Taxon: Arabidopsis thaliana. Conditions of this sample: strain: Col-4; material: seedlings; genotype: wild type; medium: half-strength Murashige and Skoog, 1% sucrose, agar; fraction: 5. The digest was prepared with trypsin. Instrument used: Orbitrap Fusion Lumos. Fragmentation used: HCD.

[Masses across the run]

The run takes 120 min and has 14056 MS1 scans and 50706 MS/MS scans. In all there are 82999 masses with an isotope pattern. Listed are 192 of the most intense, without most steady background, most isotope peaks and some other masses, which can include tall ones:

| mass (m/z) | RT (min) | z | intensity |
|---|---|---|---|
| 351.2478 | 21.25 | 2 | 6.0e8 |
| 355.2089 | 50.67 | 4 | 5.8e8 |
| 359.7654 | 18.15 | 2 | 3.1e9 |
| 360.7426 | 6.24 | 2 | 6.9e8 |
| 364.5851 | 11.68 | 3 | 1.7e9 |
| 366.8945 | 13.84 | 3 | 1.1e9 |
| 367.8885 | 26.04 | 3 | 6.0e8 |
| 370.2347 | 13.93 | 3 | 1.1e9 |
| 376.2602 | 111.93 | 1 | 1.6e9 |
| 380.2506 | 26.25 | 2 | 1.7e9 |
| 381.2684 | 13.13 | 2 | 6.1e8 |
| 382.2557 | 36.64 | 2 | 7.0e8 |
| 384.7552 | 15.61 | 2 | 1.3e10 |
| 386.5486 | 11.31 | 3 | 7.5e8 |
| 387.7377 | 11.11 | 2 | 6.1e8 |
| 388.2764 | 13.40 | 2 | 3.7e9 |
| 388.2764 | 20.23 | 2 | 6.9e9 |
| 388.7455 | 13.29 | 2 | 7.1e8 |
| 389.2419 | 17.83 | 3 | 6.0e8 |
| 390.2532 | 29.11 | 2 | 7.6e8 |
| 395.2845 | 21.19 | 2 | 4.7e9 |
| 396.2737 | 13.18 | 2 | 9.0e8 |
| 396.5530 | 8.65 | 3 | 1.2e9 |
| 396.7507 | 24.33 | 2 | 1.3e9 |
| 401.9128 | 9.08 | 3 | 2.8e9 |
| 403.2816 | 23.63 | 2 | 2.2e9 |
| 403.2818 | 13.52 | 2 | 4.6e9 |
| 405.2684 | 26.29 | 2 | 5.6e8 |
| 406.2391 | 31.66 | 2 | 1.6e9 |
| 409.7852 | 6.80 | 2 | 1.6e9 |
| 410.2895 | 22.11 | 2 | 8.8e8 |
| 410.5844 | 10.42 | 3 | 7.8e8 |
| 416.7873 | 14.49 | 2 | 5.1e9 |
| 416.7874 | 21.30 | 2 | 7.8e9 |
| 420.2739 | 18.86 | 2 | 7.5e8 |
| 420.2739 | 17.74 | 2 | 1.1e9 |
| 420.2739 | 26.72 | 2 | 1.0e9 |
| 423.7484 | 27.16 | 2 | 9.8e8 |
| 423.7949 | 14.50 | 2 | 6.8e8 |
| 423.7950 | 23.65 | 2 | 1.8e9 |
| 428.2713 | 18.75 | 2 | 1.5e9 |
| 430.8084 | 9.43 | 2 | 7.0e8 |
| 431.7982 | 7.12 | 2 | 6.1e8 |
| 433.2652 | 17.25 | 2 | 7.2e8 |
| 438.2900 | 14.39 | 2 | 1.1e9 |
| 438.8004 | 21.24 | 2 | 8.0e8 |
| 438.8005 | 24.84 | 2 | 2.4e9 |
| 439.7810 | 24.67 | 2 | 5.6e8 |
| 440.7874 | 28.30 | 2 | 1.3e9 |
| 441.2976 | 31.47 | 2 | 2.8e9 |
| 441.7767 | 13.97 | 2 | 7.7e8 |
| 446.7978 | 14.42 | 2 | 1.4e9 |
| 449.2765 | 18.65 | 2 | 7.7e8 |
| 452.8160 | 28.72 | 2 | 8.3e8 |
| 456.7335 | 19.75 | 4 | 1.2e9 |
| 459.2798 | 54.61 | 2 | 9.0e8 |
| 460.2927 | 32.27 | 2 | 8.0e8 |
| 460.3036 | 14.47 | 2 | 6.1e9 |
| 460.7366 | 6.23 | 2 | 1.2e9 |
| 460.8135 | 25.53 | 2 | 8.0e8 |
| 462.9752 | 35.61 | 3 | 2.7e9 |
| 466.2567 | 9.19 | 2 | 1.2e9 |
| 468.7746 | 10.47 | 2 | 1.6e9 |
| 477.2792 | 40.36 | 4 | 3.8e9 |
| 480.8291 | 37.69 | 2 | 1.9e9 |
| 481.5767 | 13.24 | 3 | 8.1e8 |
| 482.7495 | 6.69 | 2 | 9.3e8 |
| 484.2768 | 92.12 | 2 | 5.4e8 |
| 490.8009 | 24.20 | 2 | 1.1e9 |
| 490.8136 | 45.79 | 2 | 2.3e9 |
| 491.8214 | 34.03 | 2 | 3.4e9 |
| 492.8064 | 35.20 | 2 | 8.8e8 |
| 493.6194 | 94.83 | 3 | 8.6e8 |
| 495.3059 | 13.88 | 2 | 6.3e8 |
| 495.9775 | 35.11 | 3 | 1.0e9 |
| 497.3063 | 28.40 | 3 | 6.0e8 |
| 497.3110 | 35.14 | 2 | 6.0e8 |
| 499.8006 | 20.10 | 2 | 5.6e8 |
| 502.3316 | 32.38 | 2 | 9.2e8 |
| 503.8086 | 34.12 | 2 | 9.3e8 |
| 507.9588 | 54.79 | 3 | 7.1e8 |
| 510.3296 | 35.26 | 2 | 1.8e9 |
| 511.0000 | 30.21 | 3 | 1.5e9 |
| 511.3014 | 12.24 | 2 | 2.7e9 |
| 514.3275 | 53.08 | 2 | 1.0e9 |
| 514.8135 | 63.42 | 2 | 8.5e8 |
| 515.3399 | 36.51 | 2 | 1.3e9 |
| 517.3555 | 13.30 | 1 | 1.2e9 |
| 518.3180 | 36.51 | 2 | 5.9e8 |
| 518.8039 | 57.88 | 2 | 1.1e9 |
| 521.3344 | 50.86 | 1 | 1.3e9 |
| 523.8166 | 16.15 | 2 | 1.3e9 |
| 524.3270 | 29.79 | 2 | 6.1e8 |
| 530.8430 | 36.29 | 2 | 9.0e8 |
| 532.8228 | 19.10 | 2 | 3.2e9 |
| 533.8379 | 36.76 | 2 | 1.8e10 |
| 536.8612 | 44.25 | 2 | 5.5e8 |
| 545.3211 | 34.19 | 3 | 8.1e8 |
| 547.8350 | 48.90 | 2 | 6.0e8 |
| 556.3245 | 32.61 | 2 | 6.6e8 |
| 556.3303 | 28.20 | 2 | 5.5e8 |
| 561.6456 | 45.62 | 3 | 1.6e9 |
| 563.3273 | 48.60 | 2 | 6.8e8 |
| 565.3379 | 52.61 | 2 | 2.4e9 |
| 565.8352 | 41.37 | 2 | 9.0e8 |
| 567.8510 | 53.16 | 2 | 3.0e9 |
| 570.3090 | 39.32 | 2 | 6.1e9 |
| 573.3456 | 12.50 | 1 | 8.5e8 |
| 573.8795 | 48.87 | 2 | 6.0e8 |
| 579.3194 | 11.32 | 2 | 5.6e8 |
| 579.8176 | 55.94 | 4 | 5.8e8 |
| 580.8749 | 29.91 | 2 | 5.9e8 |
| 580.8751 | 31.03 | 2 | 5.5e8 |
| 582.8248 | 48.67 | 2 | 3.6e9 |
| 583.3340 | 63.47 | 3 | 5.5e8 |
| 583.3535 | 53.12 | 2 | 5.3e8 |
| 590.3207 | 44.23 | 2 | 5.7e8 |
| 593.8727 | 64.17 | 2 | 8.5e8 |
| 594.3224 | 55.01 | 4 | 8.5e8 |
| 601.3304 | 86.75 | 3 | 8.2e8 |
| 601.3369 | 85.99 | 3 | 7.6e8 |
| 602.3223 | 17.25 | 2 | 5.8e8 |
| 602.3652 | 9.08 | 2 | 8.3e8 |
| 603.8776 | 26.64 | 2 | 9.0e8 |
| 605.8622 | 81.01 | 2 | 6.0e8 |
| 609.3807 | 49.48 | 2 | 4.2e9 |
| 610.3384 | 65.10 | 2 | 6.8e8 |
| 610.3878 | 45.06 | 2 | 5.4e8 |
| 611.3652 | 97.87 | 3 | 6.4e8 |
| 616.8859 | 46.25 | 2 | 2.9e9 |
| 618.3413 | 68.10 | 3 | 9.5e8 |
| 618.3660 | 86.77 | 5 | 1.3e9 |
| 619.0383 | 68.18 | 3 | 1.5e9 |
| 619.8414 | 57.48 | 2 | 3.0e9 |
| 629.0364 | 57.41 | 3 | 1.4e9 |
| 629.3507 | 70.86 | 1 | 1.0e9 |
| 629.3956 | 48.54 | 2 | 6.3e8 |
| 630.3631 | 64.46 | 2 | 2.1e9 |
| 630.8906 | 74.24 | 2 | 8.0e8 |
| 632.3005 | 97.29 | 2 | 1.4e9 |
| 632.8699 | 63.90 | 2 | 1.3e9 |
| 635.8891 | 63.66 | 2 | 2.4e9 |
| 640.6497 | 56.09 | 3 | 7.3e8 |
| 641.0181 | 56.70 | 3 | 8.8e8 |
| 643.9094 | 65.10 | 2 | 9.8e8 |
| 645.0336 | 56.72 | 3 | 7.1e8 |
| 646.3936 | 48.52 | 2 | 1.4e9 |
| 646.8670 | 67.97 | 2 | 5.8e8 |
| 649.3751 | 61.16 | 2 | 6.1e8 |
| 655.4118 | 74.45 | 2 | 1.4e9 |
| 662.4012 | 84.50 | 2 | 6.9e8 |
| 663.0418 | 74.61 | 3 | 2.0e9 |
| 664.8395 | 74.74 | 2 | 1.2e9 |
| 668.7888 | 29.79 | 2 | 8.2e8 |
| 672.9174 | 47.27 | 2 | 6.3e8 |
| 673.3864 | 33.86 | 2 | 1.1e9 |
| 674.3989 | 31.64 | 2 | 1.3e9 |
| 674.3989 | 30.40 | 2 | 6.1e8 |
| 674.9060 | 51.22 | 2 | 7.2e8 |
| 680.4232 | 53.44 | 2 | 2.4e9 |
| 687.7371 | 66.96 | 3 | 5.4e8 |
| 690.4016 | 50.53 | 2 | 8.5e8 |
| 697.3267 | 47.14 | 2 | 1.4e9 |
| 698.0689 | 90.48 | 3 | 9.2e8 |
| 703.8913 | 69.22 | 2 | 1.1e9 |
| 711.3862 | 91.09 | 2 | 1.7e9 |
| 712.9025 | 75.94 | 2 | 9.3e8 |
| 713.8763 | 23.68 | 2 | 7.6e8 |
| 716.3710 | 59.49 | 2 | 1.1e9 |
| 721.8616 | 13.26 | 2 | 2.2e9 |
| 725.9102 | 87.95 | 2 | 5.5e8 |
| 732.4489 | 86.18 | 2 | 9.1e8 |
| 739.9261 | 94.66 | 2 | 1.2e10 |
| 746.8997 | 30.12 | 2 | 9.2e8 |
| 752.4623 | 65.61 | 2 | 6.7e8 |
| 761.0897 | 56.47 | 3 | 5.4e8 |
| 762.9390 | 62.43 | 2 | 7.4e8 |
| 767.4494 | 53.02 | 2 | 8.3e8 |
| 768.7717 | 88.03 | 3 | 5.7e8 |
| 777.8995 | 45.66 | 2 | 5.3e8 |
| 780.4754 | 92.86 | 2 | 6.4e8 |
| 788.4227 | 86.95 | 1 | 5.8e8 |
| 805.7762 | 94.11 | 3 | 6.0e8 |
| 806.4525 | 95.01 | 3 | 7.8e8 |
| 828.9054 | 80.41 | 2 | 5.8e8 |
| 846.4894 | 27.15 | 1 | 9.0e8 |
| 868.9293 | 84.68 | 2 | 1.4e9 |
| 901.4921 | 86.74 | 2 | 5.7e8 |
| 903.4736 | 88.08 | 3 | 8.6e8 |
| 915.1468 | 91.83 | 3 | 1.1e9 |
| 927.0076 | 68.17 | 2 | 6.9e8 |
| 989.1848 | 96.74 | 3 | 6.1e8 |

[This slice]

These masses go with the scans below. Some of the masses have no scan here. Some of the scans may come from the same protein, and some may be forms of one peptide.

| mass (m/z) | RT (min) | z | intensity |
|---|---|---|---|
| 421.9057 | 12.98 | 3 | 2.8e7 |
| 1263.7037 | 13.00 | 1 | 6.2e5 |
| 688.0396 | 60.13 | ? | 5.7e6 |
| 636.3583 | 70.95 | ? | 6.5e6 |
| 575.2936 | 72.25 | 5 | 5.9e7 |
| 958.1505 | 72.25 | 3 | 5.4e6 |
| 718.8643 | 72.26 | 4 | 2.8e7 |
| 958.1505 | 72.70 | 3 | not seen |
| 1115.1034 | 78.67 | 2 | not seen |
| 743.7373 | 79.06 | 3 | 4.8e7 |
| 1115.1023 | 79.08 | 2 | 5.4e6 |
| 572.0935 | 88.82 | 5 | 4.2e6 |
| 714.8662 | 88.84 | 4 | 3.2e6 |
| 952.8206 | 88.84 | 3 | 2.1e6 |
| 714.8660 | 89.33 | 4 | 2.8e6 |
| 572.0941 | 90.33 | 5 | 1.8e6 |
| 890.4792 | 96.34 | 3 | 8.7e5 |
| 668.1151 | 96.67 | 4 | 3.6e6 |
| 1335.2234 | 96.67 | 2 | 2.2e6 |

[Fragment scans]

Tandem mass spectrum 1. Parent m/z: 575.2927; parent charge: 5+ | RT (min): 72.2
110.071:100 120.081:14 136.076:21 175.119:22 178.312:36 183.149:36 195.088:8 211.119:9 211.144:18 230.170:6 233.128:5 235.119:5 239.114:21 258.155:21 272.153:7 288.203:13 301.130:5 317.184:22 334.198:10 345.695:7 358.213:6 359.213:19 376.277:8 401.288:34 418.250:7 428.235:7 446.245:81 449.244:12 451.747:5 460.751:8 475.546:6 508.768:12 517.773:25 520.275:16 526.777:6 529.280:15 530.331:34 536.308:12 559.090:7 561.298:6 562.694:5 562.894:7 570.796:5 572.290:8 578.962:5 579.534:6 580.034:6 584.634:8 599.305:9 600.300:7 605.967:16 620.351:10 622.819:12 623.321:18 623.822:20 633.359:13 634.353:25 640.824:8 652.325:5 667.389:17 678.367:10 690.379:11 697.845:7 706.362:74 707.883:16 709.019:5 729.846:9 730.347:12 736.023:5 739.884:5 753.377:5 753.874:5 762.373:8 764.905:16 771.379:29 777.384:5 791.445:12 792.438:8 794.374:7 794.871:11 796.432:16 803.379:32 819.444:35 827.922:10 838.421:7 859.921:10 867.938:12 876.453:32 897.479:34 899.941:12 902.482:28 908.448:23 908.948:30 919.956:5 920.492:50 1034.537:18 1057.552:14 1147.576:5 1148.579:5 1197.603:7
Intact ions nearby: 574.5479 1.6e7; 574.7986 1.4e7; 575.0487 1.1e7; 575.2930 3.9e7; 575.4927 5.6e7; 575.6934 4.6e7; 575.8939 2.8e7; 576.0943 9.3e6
Top candidate: [+229.1629]-ESPYLTHPIFNM[+15.9949]YHTEHELLR (near certain)
Interpreted peaks: 110.07 (Imm-H), 120.08 (Imm-F), 136.08 (Imm-Y), 175.12 (y1), 183.15 (int(PI-CO)), 211.12 (int(TH-CO)), 211.14 (int(PI)), 230.17 (intact tag), 235.12 (int(HP)), 239.11 (int(TH)), 288.20 (y2), 301.13 (int(YH)), 334.20 (y5^2), 358.21 (int(PIF)), 359.21 (b1), 401.29 (y3), 418.25 (a2), 428.24 (b2-H2O), 446.25 (b2), 449.24 (y7^2), 508.77 (y8-H2O^2), 517.77 (y8^2), 520.28 (b7-H2O^2), 529.28 (b7^2), 530.33 (y4), 599.31 (y9^2), 605.97 (y14^3), 634.35 (b9^2), 667.39 (y5), 678.37 (a4), 697.85 (y11-CH4SO^2), 706.36 (b4), 707.88 (b10^2), 729.85 (y11^2), 730.35 (y11^2 iso1), 736.02 (b16^3), 764.91 (b11^2), 771.38 (y12-CH4SO^2), 777.38 (y18^3), 794.37 (y12-H2O^2), 794.87 (y12-NH3^2), 796.43 (y6), 803.38 (y12^2), 819.44 (b5), 827.92 (y13-CH4SO^2), 838.42 (b12^2), 859.92 (y13^2), 876.45 (y14-CH4SO^2), 897.48 (y7), 899.94 (y14-NH3^2), 902.48 (b6-H2O), 908.45 (y14^2), 908.95 (y14^2 iso1), 919.96 (b13^2), 920.49 (b6), 1034.54 (y8), 1057.55 (b7), 1197.60 (y9)

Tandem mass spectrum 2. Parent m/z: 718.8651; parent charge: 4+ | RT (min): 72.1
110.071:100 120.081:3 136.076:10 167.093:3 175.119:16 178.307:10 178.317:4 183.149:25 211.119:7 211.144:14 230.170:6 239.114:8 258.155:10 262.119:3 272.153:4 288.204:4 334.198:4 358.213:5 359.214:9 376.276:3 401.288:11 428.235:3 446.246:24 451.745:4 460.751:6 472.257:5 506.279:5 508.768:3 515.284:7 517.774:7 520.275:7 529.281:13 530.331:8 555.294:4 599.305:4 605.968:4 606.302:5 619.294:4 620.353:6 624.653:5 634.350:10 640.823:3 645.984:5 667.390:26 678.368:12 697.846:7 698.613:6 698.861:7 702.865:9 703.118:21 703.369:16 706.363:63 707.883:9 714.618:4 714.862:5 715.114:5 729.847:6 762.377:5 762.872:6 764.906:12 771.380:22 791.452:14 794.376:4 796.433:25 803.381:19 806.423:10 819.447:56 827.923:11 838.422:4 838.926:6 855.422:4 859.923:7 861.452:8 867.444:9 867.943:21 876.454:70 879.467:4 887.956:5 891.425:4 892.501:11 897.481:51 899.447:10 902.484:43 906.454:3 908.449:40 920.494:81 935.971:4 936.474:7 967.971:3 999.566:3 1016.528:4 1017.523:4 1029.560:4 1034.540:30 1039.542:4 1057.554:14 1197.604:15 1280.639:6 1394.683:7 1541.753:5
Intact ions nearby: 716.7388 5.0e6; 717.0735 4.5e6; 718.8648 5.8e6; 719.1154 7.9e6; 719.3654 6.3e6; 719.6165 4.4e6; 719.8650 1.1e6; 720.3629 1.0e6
Same neutral mass as scan 1, at another charge and at about the same time. The peaks in common include scan 1's y8^2, y9, y9^2, y11^2, y12^2, y13^2, y14^2 and y14^3.
Top candidate: [+229.1629]-ESPYLTHPIFNM[+15.9949]YHTEHELLR (near certain)
Interpreted peaks: 110.07 (Imm-H), 120.08 (Imm-F), 136.08 (Imm-Y), 175.12 (y1), 183.15 (int(PI-CO)), 211.12 (int(TH-CO)), 211.14 (int(PI)), 230.17 (intact tag), 239.11 (int(TH)), 262.12 (int(FN)), 288.20 (y2), 334.20 (y5^2), 358.21 (int(PIF)), 359.21 (b1), 401.29 (y3), 428.24 (b2-H2O), 446.25 (b2), 472.26 (int(PIFN)), 508.77 (y8-H2O^2), 517.77 (y8^2), 520.28 (b7-H2O^2), 529.28 (b7^2), 530.33 (y4), 599.31 (y9^2), 605.97 (y14^3), 606.30 (y14^3 iso1), 619.29 (int(PIFNM[+15.9949])), 634.35 (b9^2), 667.39 (y5), 678.37 (a4), 697.85 (y11-CH4SO^2), 702.87 (precursor-CH4SO^4), 703.12 (precursor-CH4SO^4 iso1), 703.37 (precursor-CH4SO^4 iso2), 706.36 (b4), 707.88 (b10^2), 729.85 (y11^2), 764.91 (b11^2), 771.38 (y12-CH4SO^2), 791.45 (a5), 794.38 (y12-H2O^2), 796.43 (y6), 803.38 (y12^2), 819.45 (b5), 827.92 (y13-CH4SO^2), 838.42 (b12^2), 838.93 (b12^2 iso1), 859.92 (y13^2), 876.45 (y14-CH4SO^2), 879.47 (y7-H2O), 892.50 (a6), 897.48 (y7), 899.45 (y14-H2O^2), 902.48 (b6-H2O), 908.45 (y14^2), 920.49 (b6), 967.97 (y15-H2O^2), 1016.53 (y8-H2O), 1017.52 (y8-H2O iso1), 1029.56 (a7), 1034.54 (y8), 1039.54 (b7-H2O), 1057.55 (b7), 1197.60 (y9), 1280.64 (y10-CH4SO), 1394.68 (y11-CH4SO), 1541.75 (y12-CH4SO)

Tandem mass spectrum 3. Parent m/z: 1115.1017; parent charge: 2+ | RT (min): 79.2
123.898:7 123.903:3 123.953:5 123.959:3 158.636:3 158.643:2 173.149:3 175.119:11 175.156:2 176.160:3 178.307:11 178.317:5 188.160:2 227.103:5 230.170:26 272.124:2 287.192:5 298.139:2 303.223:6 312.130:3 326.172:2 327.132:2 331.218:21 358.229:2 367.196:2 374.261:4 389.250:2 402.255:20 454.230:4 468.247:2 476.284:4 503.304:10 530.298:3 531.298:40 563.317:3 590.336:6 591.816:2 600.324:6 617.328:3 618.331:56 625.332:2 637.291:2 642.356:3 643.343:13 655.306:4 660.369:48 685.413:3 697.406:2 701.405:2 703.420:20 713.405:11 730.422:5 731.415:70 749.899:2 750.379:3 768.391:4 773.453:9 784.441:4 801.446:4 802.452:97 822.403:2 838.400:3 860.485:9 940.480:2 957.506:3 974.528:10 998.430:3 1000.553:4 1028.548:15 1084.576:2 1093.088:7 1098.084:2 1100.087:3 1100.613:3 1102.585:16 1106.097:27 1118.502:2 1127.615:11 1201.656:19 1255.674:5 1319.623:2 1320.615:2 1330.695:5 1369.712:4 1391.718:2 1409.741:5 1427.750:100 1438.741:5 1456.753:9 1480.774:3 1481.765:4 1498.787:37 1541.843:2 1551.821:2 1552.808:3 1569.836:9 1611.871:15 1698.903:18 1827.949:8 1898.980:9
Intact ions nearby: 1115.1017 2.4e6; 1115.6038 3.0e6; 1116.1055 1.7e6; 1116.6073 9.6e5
Top candidate: [+229.1629]-TAESLAPEVQNSIPSSLTR (near certain)
Interpreted peaks: 175.12 (y1), 227.10 (int(PE)), 230.17 (intact tag), 272.12 (int(PSS)), 298.14 (int(APE)), 303.22 (a1), 326.17 (int(PEV)), 331.22 (b1), 374.26 (a2), 389.25 (y3), 402.26 (b2), 454.23 (int(PEVQ)), 476.28 (y4), 503.30 (a3), 531.30 (b3), 563.32 (y5), 590.34 (a4), 600.32 (b4-H2O), 618.33 (b4), 642.36 (y6-H2O), 643.34 (y6-NH3), 655.31 (int(PEVQNS)), 660.37 (y6), 703.42 (a5), 713.41 (b5-H2O), 731.42 (b5), 749.90 (y14^2), 773.45 (y7), 784.44 (b6-H2O), 802.45 (b6), 860.49 (y8), 957.51 (y9-NH3), 974.53 (y9), 1000.55 (a8), 1028.55 (b8), 1084.58 (y10-H2O), 1102.59 (y10), 1106.10 (precursor-H2O^2), 1127.62 (b9), 1201.66 (y11), 1255.67 (b10), 1330.70 (y12), 1369.71 (b11), 1409.74 (y13-H2O), 1427.75 (y13), 1438.74 (b12-H2O), 1456.75 (b12), 1480.77 (y14-H2O), 1481.77 (y14-NH3), 1498.79 (y14), 1541.84 (a13), 1551.82 (b13-H2O), 1552.81 (b13-NH3), 1569.84 (b13), 1611.87 (y15), 1698.90 (y16), 1827.95 (y17), 1898.98 (y18)

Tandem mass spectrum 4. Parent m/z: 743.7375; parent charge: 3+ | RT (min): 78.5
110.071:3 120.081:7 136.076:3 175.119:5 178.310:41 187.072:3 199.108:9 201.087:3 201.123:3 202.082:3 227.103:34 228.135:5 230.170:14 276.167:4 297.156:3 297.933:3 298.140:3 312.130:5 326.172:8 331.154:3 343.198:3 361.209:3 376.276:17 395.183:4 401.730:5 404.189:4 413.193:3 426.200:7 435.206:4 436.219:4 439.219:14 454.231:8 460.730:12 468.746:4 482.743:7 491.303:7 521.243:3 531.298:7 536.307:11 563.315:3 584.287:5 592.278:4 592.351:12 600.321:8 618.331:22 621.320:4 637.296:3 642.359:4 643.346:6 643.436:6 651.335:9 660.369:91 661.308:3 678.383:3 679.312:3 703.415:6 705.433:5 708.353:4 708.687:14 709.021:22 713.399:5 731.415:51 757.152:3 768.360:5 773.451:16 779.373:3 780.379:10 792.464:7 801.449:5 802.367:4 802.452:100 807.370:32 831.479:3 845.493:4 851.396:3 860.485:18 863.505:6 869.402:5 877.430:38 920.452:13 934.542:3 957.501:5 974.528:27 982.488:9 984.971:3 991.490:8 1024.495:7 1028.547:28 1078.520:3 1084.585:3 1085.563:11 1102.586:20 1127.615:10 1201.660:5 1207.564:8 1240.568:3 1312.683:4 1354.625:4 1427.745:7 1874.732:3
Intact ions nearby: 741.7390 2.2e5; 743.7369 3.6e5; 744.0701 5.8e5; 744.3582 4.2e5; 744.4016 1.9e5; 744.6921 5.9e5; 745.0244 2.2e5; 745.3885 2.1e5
The same neutral mass as scan 3, at another charge. Recurring here: scan 3's y5, y6, y7, y8, y9, y10, y11 and y13.
Top candidate: [+229.1629]-TAESLAPEVQNSIPSSLTR (near certain)
Interpreted peaks: 175.12 (y1), 199.11 (int(PE-CO)), 201.09 (int(AE)), 201.12 (int(SL)), 202.08 (int(NS)), 227.10 (int(PE)), 228.14 (int(VQ)), 230.17 (intact tag), 276.17 (y2), 298.14 (int(APE)), 326.17 (int(PEV)), 454.23 (int(PEVQ)), 531.30 (b3), 563.32 (y5), 600.32 (b4-H2O), 618.33 (b4), 642.36 (y6-H2O), 643.35 (y6-NH3), 660.37 (y6), 703.42 (a5), 713.40 (b5-H2O), 731.42 (b5), 773.45 (y7), 802.45 (b6), 860.49 (y8), 957.50 (y9-NH3), 974.53 (y9), 1028.55 (b8), 1084.59 (y10-H2O), 1085.56 (y10-NH3), 1102.59 (y10), 1127.62 (b9), 1201.66 (y11), 1312.68 (y12-H2O), 1427.75 (y13)

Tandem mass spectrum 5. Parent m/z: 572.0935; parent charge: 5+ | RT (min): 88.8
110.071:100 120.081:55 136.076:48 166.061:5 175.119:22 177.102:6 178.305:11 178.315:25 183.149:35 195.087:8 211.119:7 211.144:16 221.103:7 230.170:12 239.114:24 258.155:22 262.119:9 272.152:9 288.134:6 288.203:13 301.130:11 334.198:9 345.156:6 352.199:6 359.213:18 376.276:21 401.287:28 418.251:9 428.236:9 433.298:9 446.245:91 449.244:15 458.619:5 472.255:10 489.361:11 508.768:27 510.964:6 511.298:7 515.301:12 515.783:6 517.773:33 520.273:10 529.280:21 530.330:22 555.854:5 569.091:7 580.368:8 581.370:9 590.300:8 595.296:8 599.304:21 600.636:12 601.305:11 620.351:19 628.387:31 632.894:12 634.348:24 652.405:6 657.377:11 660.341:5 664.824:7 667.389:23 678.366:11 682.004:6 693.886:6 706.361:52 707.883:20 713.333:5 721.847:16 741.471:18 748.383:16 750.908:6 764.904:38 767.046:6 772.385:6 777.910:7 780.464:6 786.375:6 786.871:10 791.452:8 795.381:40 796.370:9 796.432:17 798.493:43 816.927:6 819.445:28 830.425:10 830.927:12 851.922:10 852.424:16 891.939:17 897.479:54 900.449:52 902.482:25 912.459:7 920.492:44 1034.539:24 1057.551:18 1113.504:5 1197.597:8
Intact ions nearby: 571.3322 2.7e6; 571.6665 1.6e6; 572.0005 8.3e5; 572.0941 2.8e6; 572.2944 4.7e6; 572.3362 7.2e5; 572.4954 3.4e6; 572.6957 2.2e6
Relative to scan 1, this peptide measures about 16.00 Da lighter. The peaks in common include scan 1's y5^2, y6, y7, y7^2, y8, y8^2, y9 and y9^2. Moved by the same mass, divided by the ion's charge: scan 1's b12^2 to 830.43, y11^2 to 721.85, y12^2 to 795.38, y13^2 to 851.92, y14^2 to 900.45.
Top candidate: [+229.1629]-ESPYLTHPIFNMYHTEHELLR (near certain)
Interpreted peaks: 110.07 (Imm-H), 120.08 (Imm-F), 136.08 (Imm-Y), 175.12 (y1), 183.15 (int(PI-CO)), 211.12 (int(TH-CO)), 211.14 (int(PI)), 221.10 (int(TH-H2O)), 230.17 (intact tag), 239.11 (int(TH)), 262.12 (int(FN)), 288.20 (y2), 301.13 (int(YH)), 334.20 (y5^2), 352.20 (int(LTH)), 359.21 (b1), 401.29 (y3), 418.25 (a2), 428.24 (b2-H2O), 446.25 (b2), 449.24 (y7^2), 472.26 (int(PIFN)), 508.77 (y8-H2O^2), 515.30 (a3), 517.77 (y8^2), 520.27 (b7-H2O^2), 529.28 (b7^2), 530.33 (y4), 590.30 (y9-H2O^2), 599.30 (y9^2), 600.64 (y14^3), 634.35 (b9^2), 664.82 (y10^2), 667.39 (y5), 678.37 (a4), 706.36 (b4), 707.88 (b10^2), 713.33 (y11-NH3^2), 721.85 (y11^2), 764.90 (b11^2), 786.38 (y12-H2O^2), 786.87 (y12-NH3^2), 791.45 (a5), 795.38 (y12^2), 796.43 (y6), 819.45 (b5), 830.43 (b12^2), 830.93 (b12^2 iso1), 851.92 (y13^2), 852.42 (y13^2 iso1), 891.94 (y14-NH3^2), 897.48 (y7), 900.45 (y14^2), 902.48 (b6-H2O), 920.49 (b6), 1034.54 (y8), 1057.55 (b7), 1197.60 (y9)

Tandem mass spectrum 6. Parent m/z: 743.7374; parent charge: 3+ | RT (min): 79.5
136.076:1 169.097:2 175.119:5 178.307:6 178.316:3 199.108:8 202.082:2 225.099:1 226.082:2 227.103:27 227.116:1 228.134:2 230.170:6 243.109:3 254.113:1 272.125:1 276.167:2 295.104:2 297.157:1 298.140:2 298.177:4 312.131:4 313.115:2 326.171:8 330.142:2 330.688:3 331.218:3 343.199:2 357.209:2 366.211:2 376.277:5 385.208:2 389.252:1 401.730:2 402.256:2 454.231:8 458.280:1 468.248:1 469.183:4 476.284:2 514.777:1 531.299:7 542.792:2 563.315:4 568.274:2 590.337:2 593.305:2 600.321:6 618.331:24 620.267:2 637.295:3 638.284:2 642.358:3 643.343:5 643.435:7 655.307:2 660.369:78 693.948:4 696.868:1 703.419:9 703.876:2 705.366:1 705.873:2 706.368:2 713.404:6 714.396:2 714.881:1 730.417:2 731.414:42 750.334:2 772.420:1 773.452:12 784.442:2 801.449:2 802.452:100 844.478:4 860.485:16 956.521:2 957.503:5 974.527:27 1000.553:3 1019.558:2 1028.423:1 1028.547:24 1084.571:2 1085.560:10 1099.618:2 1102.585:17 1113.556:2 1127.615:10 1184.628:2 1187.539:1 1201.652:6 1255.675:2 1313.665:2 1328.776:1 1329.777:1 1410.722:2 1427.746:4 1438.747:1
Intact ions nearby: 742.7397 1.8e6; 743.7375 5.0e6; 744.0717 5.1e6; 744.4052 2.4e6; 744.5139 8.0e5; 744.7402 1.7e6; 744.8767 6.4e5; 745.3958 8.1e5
Same precursor as scan 4. The peaks in common include scan 4's y5, y6, y7, y8, y9, y10, y11 and y13.
Top candidate: [+229.1629]-TAESLAPEVQNSIPSSLTR (near certain)
Interpreted peaks: 169.10 (int(AP)), 175.12 (y1), 199.11 (int(PE-CO)), 202.08 (int(NS)), 227.10 (int(PE)), 228.13 (int(VQ)), 230.17 (intact tag), 243.11 (int(QN)), 254.11 (int(PSS-H2O)), 272.13 (int(PSS)), 276.17 (y2), 298.14 (int(APE)), 298.18 (int(SIP)), 312.13 (int(QNS-H2O)), 326.17 (int(PEV)), 330.14 (int(QNS)), 330.69 (y6^2), 331.22 (b1), 385.21 (int(SIPS)), 389.25 (y3), 402.26 (b2), 454.23 (int(PEVQ)), 476.28 (y4), 531.30 (b3), 542.79 (y10-H2O^2), 563.32 (y5), 568.27 (int(PEVQN)), 590.34 (a4), 600.32 (b4-H2O), 618.33 (b4), 642.36 (y6-H2O), 643.34 (y6-NH3), 655.31 (int(PEVQNS)), 660.37 (y6), 703.42 (a5), 713.40 (b5-H2O), 731.41 (b5), 773.45 (y7), 784.44 (b6-H2O), 802.45 (b6), 860.49 (y8), 956.52 (y9-H2O), 957.50 (y9-NH3), 974.53 (y9), 1000.55 (a8), 1028.55 (b8), 1084.57 (y10-H2O), 1085.56 (y10-NH3), 1099.62 (a9), 1102.59 (y10), 1127.62 (b9), 1184.63 (y11-NH3), 1201.65 (y11), 1255.68 (b10), 1313.67 (y12-NH3), 1410.72 (y13-NH3), 1427.75 (y13), 1438.75 (b12-H2O)

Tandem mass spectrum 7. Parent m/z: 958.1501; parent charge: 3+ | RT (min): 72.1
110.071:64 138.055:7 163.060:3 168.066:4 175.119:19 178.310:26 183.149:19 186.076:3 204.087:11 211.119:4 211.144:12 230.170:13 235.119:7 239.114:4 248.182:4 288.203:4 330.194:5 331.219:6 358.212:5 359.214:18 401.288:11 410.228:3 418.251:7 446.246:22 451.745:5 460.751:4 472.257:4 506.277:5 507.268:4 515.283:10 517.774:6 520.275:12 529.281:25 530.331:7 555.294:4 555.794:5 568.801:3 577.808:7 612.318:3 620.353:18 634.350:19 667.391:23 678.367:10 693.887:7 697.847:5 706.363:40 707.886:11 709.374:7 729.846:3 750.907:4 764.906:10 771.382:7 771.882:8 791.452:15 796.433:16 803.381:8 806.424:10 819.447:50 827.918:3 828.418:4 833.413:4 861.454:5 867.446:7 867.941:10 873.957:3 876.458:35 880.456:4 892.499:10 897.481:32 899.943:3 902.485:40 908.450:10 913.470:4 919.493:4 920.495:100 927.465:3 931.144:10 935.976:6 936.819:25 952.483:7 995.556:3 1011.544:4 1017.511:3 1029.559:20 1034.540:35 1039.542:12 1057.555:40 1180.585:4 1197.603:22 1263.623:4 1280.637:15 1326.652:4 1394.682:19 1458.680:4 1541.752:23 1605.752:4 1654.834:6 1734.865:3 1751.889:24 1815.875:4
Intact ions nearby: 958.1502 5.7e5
The same neutral mass as scan 1, in a different charge state and at about the same time. Shared peaks include scan 1's y6, y7, y8, y8^2, y9, y11^2, y12^2 and y14^2.
Top candidate: [+229.1629]-ESPYLTHPIFNM[+15.9949]YHTEHELLR (near certain)
Interpreted peaks: 110.07 (Imm-H), 175.12 (y1), 183.15 (int(PI-CO)), 211.12 (int(TH-CO)), 211.14 (int(PI)), 230.17 (intact tag), 235.12 (int(HP)), 239.11 (int(TH)), 288.20 (y2), 331.22 (a1), 358.21 (int(PIF)), 359.21 (b1), 401.29 (y3), 418.25 (a2), 446.25 (b2), 472.26 (int(PIFN)), 517.77 (y8^2), 520.28 (b7-H2O^2), 529.28 (b7^2), 530.33 (y4), 568.80 (b8-H2O^2), 577.81 (b8^2), 612.32 (int(PYLTH)), 634.35 (b9^2), 667.39 (y5), 678.37 (a4), 697.85 (y11-CH4SO^2), 706.36 (b4), 707.89 (b10^2), 729.85 (y11^2), 764.91 (b11^2), 771.38 (y12-CH4SO^2), 771.88 (y12-CH4SO^2 iso1), 791.45 (a5), 796.43 (y6), 803.38 (y12^2), 819.45 (b5), 880.46 (y7-NH3), 892.50 (a6), 897.48 (y7), 899.94 (y14-NH3^2), 902.49 (b6-H2O), 908.45 (y14^2), 920.50 (b6), 936.82 (precursor-CH4SO^3), 952.48 (precursor-NH3^3), 1017.51 (y8-NH3), 1029.56 (a7), 1034.54 (y8), 1039.54 (b7-H2O), 1057.56 (b7), 1180.59 (y9-NH3), 1197.60 (y9), 1280.64 (y10-CH4SO), 1394.68 (y11-CH4SO), 1458.68 (y11), 1541.75 (y12-CH4SO), 1605.75 (y12), 1654.83 (y13-CH4SO), 1751.89 (y14-CH4SO), 1815.88 (y14)

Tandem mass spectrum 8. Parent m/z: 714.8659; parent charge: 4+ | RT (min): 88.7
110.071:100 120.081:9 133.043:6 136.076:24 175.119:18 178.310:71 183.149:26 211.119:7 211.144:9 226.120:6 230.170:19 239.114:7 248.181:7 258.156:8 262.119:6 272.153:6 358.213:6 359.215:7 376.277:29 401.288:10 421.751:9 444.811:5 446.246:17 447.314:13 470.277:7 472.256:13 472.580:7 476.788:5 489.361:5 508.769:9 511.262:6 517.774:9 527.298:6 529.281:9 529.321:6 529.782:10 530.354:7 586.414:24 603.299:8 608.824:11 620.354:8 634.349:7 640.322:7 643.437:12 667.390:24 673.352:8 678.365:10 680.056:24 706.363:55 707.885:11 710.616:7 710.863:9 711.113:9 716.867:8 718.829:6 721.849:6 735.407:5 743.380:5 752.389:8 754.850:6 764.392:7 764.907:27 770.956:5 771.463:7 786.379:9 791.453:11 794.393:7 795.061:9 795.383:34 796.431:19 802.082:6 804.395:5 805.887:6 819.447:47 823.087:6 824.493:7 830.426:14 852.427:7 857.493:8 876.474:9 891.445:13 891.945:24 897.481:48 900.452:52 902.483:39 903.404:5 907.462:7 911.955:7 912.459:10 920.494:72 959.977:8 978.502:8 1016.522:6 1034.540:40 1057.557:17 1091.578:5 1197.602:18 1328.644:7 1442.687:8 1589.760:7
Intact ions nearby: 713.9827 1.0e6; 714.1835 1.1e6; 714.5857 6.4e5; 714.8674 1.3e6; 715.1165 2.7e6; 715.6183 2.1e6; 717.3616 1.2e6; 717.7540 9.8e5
Same neutral mass as scan 5, in a different charge state and at about the same time. Recurring here: that scan's y6, y7, y8, y8^2, y9, y11^2, y12^2 and y14^2.
Top candidate: [+229.1629]-ESPYLTHPIFNMYHTEHELLR (near certain)
Interpreted peaks: 110.07 (Imm-H), 120.08 (Imm-F), 136.08 (Imm-Y), 175.12 (y1), 183.15 (int(PI-CO)), 211.12 (int(TH-CO)), 211.14 (int(PI)), 230.17 (intact tag), 239.11 (int(TH)), 262.12 (int(FN)), 358.21 (int(PIF)), 359.22 (b1), 401.29 (y3), 446.25 (b2), 472.26 (int(PIFN)), 508.77 (y8-H2O^2), 517.77 (y8^2), 529.28 (b7^2), 529.78 (b7^2 iso1), 603.30 (int(PIFNM)), 634.35 (b9^2), 667.39 (y5), 678.37 (a4), 706.36 (b4), 707.89 (b10^2), 710.62 (precursor-NH3^4), 710.86 (precursor-NH3^4 iso1), 711.11 (precursor-NH3^4 iso2), 721.85 (y11^2), 764.91 (b11^2), 786.38 (y12-H2O^2), 791.45 (a5), 795.38 (y12^2), 796.43 (y6), 819.45 (b5), 830.43 (b12^2), 891.45 (y14-H2O^2), 891.95 (y14-NH3^2), 897.48 (y7), 900.45 (y14^2), 902.48 (b6-H2O), 911.96 (b13^2), 912.46 (b13^2 iso1), 920.49 (b6), 959.98 (y15-H2O^2), 1016.52 (y8-H2O), 1034.54 (y8), 1057.56 (b7), 1197.60 (y9), 1328.64 (y10), 1442.69 (y11), 1589.76 (y12)

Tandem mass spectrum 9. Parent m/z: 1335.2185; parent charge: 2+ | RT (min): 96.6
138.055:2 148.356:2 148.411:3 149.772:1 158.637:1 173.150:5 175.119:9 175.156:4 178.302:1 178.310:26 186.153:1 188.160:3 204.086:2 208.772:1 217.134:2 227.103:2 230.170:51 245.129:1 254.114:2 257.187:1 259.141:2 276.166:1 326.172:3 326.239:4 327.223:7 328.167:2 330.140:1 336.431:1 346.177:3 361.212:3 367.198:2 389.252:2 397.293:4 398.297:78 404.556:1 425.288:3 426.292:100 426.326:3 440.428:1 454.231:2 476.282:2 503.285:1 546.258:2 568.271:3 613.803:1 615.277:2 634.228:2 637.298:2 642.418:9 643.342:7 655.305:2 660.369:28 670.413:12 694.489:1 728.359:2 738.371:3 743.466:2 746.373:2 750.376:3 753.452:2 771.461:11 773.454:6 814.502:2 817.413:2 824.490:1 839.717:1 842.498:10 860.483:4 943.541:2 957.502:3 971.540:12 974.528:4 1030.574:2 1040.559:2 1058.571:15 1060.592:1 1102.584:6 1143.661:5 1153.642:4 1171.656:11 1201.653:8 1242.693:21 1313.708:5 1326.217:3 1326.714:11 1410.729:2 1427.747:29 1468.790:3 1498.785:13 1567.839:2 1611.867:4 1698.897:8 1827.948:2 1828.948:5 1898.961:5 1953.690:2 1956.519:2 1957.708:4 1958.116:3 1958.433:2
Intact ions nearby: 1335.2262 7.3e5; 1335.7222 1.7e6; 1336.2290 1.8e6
Relative to scan 4, this peptide measures about 440.23 Da heavier. Shared peaks include scan 4's y2, y6, y7, y8, y9, y10, y11 and y13. Moved by the same mass: that scan's b3 to 971.54 (b7 here), b4 to 1058.57 (b8 here), b5 to 1171.66 (b9 here), b6 to 1242.69 (b10 here), b8 to 1468.79 (b12 here).
Top candidate: [+229.1629]-PVPFTAESLAPEVQNSIPSSLTR (near certain)
Interpreted peaks: 175.12 (y1), 217.13 (int(PF-CO)), 227.10 (int(PE)), 230.17 (intact tag), 245.13 (int(PF)), 259.14 (y2-NH3), 276.17 (y2), 326.17 (int(PEV)), 327.22 (b1), 328.17 (int(PFT-H2O)), 330.14 (int(QNS)), 346.18 (int(PFT)), 389.25 (y3), 398.30 (a2), 426.29 (b2), 454.23 (int(PEVQ)), 476.28 (y4), 546.26 (int(PFTAE)), 568.27 (int(PEVQN)), 642.42 (a4), 643.34 (y6-NH3), 655.31 (int(PEVQNS)), 660.37 (y6), 670.41 (b4), 743.47 (a5), 753.45 (b5-H2O), 771.46 (b5), 773.45 (y7), 814.50 (a6), 824.49 (b6-H2O), 842.50 (b6), 860.48 (y8), 943.54 (a7), 957.50 (y9-NH3), 971.54 (b7), 974.53 (y9), 1030.57 (a8), 1040.56 (b8-H2O), 1058.57 (b8), 1102.58 (y10), 1143.66 (a9), 1153.64 (b9-H2O), 1171.66 (b9), 1201.65 (y11), 1242.69 (b10), 1326.22 (precursor-H2O^2), 1326.71 (precursor-NH3^2), 1410.73 (y13-NH3), 1427.75 (y13), 1468.79 (b12), 1498.79 (y14), 1611.87 (y15), 1698.90 (y16), 1827.95 (y17)

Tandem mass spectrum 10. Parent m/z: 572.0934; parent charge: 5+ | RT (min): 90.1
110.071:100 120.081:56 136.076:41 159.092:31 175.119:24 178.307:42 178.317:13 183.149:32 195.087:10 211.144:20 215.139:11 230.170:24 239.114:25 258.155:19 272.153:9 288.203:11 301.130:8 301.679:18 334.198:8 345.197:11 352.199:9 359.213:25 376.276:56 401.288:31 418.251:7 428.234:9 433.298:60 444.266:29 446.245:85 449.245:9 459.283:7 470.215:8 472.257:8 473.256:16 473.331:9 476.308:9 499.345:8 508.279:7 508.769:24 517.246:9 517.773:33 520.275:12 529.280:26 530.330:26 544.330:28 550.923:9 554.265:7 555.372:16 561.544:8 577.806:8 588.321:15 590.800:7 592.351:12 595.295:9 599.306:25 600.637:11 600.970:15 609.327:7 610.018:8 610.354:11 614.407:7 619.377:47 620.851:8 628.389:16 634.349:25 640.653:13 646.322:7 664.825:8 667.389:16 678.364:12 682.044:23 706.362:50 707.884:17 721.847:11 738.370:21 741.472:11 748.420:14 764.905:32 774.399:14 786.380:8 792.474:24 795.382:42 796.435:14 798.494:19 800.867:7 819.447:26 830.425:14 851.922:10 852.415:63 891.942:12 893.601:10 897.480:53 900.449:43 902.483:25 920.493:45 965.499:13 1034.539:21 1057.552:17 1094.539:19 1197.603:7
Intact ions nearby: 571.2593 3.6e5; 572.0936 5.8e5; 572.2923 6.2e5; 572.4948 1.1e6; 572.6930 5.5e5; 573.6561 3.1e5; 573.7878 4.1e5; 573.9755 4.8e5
Same precursor as scan 5. Shared peaks include that scan's y9, y9^2, y10^2, y11^2, y12^2, y13^2, y14^2 and y14^3.
Top candidate: [+229.1629]-ESPYLTHPIFNMYHTEHELLR (near certain)
Interpreted peaks: 110.07 (Imm-H), 120.08 (Imm-F), 136.08 (Imm-Y), 175.12 (y1), 183.15 (int(PI-CO)), 211.14 (int(PI)), 215.14 (int(LT)), 230.17 (intact tag), 239.11 (int(TH)), 288.20 (y2), 301.13 (int(YH)), 334.20 (y5^2), 352.20 (int(LTH)), 359.21 (b1), 401.29 (y3), 418.25 (a2), 428.23 (b2-H2O), 446.25 (b2), 449.25 (y7^2), 472.26 (int(PIFN)), 508.77 (y8-H2O^2), 517.77 (y8^2), 520.28 (b7-H2O^2), 529.28 (b7^2), 530.33 (y4), 577.81 (b8^2), 599.31 (y9^2), 600.64 (y14^3), 600.97 (y14^3 iso1), 634.35 (b9^2), 646.32 (y15^3), 664.83 (y10^2), 667.39 (y5), 678.36 (a4), 706.36 (b4), 707.88 (b10^2), 721.85 (y11^2), 764.91 (b11^2), 786.38 (y12-H2O^2), 795.38 (y12^2), 796.44 (y6), 819.45 (b5), 830.43 (b12^2), 851.92 (y13^2), 891.94 (y14-NH3^2), 897.48 (y7), 900.45 (y14^2), 902.48 (b6-H2O), 920.49 (b6), 1034.54 (y8), 1057.55 (b7), 1197.60 (y9)

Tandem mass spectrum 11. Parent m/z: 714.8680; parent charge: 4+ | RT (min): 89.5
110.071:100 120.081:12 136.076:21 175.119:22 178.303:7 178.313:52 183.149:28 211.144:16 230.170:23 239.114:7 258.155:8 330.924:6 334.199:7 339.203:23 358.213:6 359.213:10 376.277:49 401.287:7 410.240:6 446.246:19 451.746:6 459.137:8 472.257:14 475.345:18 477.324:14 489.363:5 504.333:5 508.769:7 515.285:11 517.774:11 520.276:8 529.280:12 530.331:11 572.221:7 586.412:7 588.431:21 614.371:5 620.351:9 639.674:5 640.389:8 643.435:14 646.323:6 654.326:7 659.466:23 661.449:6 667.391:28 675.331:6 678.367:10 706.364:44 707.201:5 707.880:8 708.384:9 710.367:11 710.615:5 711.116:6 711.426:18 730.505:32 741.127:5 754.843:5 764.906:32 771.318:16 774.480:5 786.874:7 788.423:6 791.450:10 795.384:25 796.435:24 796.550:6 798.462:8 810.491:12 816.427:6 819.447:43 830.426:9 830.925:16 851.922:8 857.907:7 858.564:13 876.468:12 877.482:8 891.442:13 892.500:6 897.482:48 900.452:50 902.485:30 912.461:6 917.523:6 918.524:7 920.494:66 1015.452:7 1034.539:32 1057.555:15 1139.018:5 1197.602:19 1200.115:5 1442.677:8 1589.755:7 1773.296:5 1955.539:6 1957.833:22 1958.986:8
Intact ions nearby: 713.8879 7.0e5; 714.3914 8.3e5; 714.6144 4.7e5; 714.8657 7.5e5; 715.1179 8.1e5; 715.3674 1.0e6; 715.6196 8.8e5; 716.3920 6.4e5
The same precursor as scan 8. Recurring here: that scan's y7, y8, y8^2, y9, y11, y12, y12^2 and y14^2.
Top candidate: [+229.1629]-ESPYLTHPIFNMYHTEHELLR (near certain)
Interpreted peaks: 110.07 (Imm-H), 120.08 (Imm-F), 136.08 (Imm-Y), 175.12 (y1), 183.15 (int(PI-CO)), 211.14 (int(PI)), 230.17 (intact tag), 239.11 (int(TH)), 334.20 (y5^2), 358.21 (int(PIF)), 359.21 (b1), 401.29 (y3), 446.25 (b2), 472.26 (int(PIFN)), 508.77 (y8-H2O^2), 517.77 (y8^2), 520.28 (b7-H2O^2), 529.28 (b7^2), 530.33 (y4), 646.32 (y15^3), 667.39 (y5), 678.37 (a4), 706.36 (b4), 707.88 (b10^2), 708.38 (b10^2 iso1), 710.37 (precursor-H2O^4), 710.62 (precursor-NH3^4), 764.91 (b11^2), 786.87 (y12-NH3^2), 791.45 (a5), 795.38 (y12^2), 796.44 (y6), 819.45 (b5), 830.43 (b12^2), 830.93 (b12^2 iso1), 851.92 (y13^2), 891.44 (y14-H2O^2), 892.50 (a6), 897.48 (y7), 900.45 (y14^2), 902.49 (b6-H2O), 920.49 (b6), 1034.54 (y8), 1057.56 (b7), 1197.60 (y9), 1442.68 (y11), 1589.76 (y12)

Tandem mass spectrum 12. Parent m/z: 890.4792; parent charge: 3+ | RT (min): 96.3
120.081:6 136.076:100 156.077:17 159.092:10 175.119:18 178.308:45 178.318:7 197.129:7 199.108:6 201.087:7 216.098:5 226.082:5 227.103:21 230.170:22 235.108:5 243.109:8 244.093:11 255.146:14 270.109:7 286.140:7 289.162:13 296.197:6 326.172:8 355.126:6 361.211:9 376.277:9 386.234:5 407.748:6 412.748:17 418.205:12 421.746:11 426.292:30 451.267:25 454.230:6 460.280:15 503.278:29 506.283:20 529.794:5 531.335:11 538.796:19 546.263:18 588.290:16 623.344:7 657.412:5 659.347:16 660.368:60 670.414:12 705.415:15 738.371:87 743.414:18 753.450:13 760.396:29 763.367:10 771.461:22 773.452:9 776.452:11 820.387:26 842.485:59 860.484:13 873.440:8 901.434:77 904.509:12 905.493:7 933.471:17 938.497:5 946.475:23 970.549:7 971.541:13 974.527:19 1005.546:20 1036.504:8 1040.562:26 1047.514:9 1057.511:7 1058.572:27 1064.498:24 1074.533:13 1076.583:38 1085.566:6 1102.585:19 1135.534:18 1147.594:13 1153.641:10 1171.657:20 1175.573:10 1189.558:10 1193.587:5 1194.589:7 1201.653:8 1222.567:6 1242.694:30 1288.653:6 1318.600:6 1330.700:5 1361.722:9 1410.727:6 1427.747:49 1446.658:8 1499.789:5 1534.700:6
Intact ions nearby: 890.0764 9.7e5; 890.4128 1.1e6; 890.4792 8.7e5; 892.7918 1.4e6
The same neutral mass as scan 9, at another charge and at about the same time. Recurring here: that scan's y1, y6, y7, y8, y9, y10, y11 and y13.
Top candidate: [+229.1629]-PVPFTAESLAPEVQNSIPSSLTR (very likely)
Interpreted peaks: 120.08 (Imm-F), 175.12 (y1), 230.17 (intact tag), 326.17 (int(PEV)), 426.29 (b2), 454.23 (int(PEVQ)), 660.37 (y6), 670.41 (b4), 753.45 (b5-H2O), 771.46 (b5), 773.45 (y7), 860.48 (y8), 971.54 (b7), 974.53 (y9), 1040.56 (b8-H2O), 1058.57 (b8), 1085.57 (y10-NH3), 1102.59 (y10), 1153.64 (b9-H2O), 1171.66 (b9), 1201.65 (y11), 1242.69 (b10), 1330.70 (y12), 1410.73 (y13-NH3), 1427.75 (y13)

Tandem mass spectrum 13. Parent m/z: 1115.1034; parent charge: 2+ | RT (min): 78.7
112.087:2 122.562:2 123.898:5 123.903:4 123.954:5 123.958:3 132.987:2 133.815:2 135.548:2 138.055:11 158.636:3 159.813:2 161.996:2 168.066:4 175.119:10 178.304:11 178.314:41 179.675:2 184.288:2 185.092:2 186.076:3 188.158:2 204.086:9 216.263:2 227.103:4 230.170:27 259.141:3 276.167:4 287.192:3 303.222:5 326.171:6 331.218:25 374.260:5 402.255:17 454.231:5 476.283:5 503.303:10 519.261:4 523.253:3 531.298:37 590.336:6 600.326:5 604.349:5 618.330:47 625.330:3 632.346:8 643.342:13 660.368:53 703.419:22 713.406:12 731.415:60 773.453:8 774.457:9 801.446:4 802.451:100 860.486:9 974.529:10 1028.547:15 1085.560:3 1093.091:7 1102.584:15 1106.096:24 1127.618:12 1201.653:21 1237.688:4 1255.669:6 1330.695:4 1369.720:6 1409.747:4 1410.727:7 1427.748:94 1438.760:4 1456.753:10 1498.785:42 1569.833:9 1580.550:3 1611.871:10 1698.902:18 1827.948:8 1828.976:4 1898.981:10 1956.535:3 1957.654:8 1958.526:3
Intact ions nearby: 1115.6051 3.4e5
The same neutral mass as scan 4, at another charge and at about the same time. Recurring here: scan 4's y2, y6, y7, y8, y9, y10, y11 and y13.
Top candidate: [+229.1629]-TAESLAPEVQNSIPSSLTR (near certain)
Interpreted peaks: 112.09 (Imm-R-NH3), 175.12 (y1), 185.09 (int(PS)), 227.10 (int(PE)), 230.17 (intact tag), 259.14 (y2-NH3), 276.17 (y2), 303.22 (a1), 326.17 (int(PEV)), 331.22 (b1), 374.26 (a2), 402.26 (b2), 454.23 (int(PEVQ)), 476.28 (y4), 503.30 (a3), 531.30 (b3), 590.34 (a4), 600.33 (b4-H2O), 618.33 (b4), 643.34 (y6-NH3), 660.37 (y6), 703.42 (a5), 713.41 (b5-H2O), 731.42 (b5), 773.45 (y7), 774.46 (a6), 802.45 (b6), 860.49 (y8), 974.53 (y9), 1028.55 (b8), 1085.56 (y10-NH3), 1102.58 (y10), 1106.10 (precursor-H2O^2), 1127.62 (b9), 1201.65 (y11), 1255.67 (b10), 1330.70 (y12), 1369.72 (b11), 1409.75 (y13-H2O), 1410.73 (y13-NH3), 1427.75 (y13), 1456.75 (b12), 1498.79 (y14), 1569.83 (b13), 1611.87 (y15), 1698.90 (y16), 1827.95 (y17), 1898.98 (y18)

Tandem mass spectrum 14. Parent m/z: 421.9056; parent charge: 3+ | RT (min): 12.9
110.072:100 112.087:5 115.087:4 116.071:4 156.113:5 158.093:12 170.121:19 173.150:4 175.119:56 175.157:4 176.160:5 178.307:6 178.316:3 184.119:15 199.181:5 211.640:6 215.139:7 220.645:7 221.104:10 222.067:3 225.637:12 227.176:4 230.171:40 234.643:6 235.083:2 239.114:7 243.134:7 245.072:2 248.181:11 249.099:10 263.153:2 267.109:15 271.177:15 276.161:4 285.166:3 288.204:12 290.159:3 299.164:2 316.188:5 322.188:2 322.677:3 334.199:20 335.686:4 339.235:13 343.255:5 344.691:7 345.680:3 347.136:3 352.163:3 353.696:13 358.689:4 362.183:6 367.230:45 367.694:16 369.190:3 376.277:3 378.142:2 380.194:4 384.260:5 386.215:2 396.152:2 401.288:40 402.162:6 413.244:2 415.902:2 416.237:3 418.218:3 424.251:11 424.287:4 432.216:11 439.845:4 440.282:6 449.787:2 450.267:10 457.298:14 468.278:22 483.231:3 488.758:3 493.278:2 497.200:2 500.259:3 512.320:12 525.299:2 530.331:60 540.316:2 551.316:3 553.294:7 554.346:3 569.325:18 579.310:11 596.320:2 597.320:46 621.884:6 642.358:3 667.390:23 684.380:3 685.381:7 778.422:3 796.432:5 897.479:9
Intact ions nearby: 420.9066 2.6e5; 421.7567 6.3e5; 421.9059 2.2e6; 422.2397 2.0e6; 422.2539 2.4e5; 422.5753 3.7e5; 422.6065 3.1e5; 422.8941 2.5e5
Against scan 10, this peptide measures about 1592.74 Da lighter. The peaks in common include scan 10's y1, y2, y3, y4, y5, y5^2, y6 and y7.
Top candidate: [+229.1629]-HTEHELLR (near certain)
Interpreted peaks: 110.07 (Imm-H), 112.09 (Imm-R-NH3), 158.09 (y1-NH3), 175.12 (y1), 184.12 (b1^2), 199.18 (int(LL-CO)), 215.14 (int(EL-CO)), 225.64 (b2-H2O^2), 227.18 (int(LL)), 230.17 (intact tag), 234.64 (b2^2), 239.11 (int(EH-CO)), 243.13 (int(EL)), 249.10 (int(EH-H2O)), 267.11 (int(EH)), 271.18 (y2-NH3), 288.20 (y2), 290.16 (b3-H2O^2), 299.16 (b3^2), 334.20 (y5^2), 339.24 (a1), 358.69 (b4-H2O^2), 362.18 (int(HEL-H2O)), 367.23 (b1), 367.69 (b4^2), 378.14 (int(EHE-H2O)), 380.19 (int(HEL)), 384.26 (y3-NH3), 396.15 (int(EHE)), 401.29 (y3), 415.90 (precursor-H2O^3), 416.24 (precursor-H2O^3 iso1), 432.22 (b5^2), 440.28 (a2), 450.27 (b2-H2O), 468.28 (b2), 488.76 (b6^2), 493.28 (int(HELL)), 497.20 (int(TEHE)), 512.32 (y4-H2O), 530.33 (y4), 569.33 (a3), 579.31 (b3-H2O), 597.32 (b3), 667.39 (y5), 778.42 (y6-H2O), 796.43 (y6), 897.48 (y7)

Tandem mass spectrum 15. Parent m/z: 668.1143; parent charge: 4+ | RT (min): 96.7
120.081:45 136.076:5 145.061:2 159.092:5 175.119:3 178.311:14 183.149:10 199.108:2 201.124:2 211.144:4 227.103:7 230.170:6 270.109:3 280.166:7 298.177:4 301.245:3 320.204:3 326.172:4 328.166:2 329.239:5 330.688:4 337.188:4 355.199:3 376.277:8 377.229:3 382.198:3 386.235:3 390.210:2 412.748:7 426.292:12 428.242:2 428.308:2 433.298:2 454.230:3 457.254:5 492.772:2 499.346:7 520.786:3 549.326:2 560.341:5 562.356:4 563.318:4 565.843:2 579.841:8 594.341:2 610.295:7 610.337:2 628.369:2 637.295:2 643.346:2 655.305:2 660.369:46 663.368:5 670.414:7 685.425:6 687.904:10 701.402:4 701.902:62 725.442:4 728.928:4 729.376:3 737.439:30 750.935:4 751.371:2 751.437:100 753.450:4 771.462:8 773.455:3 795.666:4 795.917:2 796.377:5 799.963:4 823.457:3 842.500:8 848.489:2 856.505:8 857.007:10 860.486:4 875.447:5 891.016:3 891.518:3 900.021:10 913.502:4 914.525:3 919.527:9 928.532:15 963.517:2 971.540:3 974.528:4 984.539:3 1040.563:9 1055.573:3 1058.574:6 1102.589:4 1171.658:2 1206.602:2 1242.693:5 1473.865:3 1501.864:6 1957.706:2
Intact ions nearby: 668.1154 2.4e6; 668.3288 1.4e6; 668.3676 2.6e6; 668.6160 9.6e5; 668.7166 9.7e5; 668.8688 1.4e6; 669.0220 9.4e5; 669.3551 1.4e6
The same neutral mass as scan 9, in a different charge state and at about the same time. The peaks in common include that scan's b9, b10, y1, y6, y7, y8, y9 and y10.
Top candidate: [+229.1629]-PVPFTAESLAPEVQNSIPSSLTR (near certain)
Interpreted peaks: 120.08 (Imm-F), 175.12 (y1), 230.17 (intact tag), 280.17 (int(SIP-H2O)), 298.18 (int(SIP)), 326.17 (int(PEV)), 330.69 (y6^2), 426.29 (b2), 454.23 (int(PEVQ)), 563.32 (y5), 643.35 (y6-NH3), 655.31 (int(PEVQNS)), 660.37 (y6), 670.41 (b4), 753.45 (b5-H2O), 771.46 (b5), 773.46 (y7), 842.50 (b6), 860.49 (y8), 971.54 (b7), 974.53 (y9), 1040.56 (b8-H2O), 1058.57 (b8), 1102.59 (y10), 1171.66 (b9), 1242.69 (b10)

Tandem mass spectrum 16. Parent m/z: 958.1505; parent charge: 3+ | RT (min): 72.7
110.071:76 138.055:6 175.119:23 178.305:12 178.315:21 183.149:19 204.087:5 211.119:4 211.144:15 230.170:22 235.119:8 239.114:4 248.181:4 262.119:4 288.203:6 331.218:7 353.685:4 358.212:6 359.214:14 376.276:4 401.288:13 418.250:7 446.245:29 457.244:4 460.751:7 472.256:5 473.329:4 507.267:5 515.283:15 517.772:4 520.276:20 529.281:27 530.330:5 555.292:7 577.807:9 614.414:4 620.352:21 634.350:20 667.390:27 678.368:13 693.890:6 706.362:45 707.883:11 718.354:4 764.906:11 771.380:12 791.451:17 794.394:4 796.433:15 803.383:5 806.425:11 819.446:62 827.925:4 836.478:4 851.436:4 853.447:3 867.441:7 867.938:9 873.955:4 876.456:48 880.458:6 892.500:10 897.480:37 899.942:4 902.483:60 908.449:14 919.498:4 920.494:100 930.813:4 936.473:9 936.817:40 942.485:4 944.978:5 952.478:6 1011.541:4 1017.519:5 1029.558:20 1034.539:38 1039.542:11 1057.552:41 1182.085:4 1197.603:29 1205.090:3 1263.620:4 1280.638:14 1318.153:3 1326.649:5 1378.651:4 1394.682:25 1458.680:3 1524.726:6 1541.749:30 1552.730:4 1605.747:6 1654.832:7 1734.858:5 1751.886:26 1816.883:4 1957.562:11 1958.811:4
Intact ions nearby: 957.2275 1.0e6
The same precursor as scan 7. Recurring here: that scan's y7, y8, y8^2, y9, y11, y12, y12^2 and y14^2.
Top candidate: [+229.1629]-ESPYLTHPIFNM[+15.9949]YHTEHELLR (near certain)
Interpreted peaks: 110.07 (Imm-H), 175.12 (y1), 183.15 (int(PI-CO)), 211.12 (int(TH-CO)), 211.14 (int(PI)), 230.17 (intact tag), 235.12 (int(HP)), 239.11 (int(TH)), 262.12 (int(FN)), 288.20 (y2), 331.22 (a1), 358.21 (int(PIF)), 359.21 (b1), 401.29 (y3), 418.25 (a2), 446.25 (b2), 472.26 (int(PIFN)), 517.77 (y8^2), 520.28 (b7-H2O^2), 529.28 (b7^2), 530.33 (y4), 577.81 (b8^2), 634.35 (b9^2), 667.39 (y5), 678.37 (a4), 706.36 (b4), 707.88 (b10^2), 764.91 (b11^2), 771.38 (y12-CH4SO^2), 791.45 (a5), 796.43 (y6), 803.38 (y12^2), 819.45 (b5), 880.46 (y7-NH3), 892.50 (a6), 897.48 (y7), 899.94 (y14-NH3^2), 902.48 (b6-H2O), 908.45 (y14^2), 920.49 (b6), 936.82 (precursor-CH4SO^3), 952.48 (precursor-NH3^3), 1017.52 (y8-NH3), 1029.56 (a7), 1034.54 (y8), 1039.54 (b7-H2O), 1057.55 (b7), 1197.60 (y9), 1205.09 (y19-H2O^2), 1280.64 (y10-CH4SO), 1394.68 (y11-CH4SO), 1458.68 (y11), 1541.75 (y12-CH4SO), 1605.75 (y12), 1654.83 (y13-CH4SO), 1751.89 (y14-CH4SO)

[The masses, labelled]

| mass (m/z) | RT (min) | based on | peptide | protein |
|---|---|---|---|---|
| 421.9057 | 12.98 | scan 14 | [+229.1629]-HTEHELLR | GLDP1 (or a close relative) |
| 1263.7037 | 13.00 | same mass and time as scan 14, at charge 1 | [+229.1629]-HTEHELLR | GLDP1 (or a close relative) |
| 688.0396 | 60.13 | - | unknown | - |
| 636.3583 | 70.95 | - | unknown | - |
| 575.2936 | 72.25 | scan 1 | [+229.1629]-ESPYLTHPIFNM[+15.9949]YHTEHELLR | GLDP1 (or a close relative) |
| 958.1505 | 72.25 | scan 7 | [+229.1629]-ESPYLTHPIFNM[+15.9949]YHTEHELLR | GLDP1 (or a close relative) |
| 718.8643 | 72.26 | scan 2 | [+229.1629]-ESPYLTHPIFNM[+15.9949]YHTEHELLR | GLDP1 (or a close relative) |
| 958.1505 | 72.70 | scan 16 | [+229.1629]-ESPYLTHPIFNM[+15.9949]YHTEHELLR | GLDP1 (or a close relative) |
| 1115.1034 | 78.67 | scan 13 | [+229.1629]-TAESLAPEVQNSIPSSLTR | GLDP1 |
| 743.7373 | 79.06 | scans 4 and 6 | [+229.1629]-TAESLAPEVQNSIPSSLTR | GLDP1 |
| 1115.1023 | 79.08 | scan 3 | [+229.1629]-TAESLAPEVQNSIPSSLTR | GLDP1 |
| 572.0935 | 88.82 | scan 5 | [+229.1629]-ESPYLTHPIFNMYHTEHELLR | GLDP1 (or a close relative) |
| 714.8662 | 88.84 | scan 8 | [+229.1629]-ESPYLTHPIFNMYHTEHELLR | GLDP1 (or a close relative) |
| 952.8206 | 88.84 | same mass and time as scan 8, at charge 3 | [+229.1629]-ESPYLTHPIFNMYHTEHELLR | GLDP1 (or a close relative) |
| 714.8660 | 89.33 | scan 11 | [+229.1629]-ESPYLTHPIFNMYHTEHELLR | GLDP1 (or a close relative) |
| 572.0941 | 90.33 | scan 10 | [+229.1629]-ESPYLTHPIFNMYHTEHELLR | GLDP1 (or a close relative) |
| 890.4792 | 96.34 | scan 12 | [+229.1629]-PVPFTAESLAPEVQNSIPSSLTR | GLDP1 |
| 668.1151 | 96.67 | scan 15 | [+229.1629]-PVPFTAESLAPEVQNSIPSSLTR | GLDP1 |
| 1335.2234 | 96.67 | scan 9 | [+229.1629]-PVPFTAESLAPEVQNSIPSSLTR | GLDP1 |

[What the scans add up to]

- Scans 1, 2, 3, 4, 5, 6, 7, 8, 9, 10, 11, 12, 13, 14, 15 and 16: 4 peptides of Glycine dehydrogenase (decarboxylating) 1, mitochondrial (GLDP1, Q94B78). These scans cover residues 513-556 of its 1037 residues. 2 of the peptides could also come from a close relative.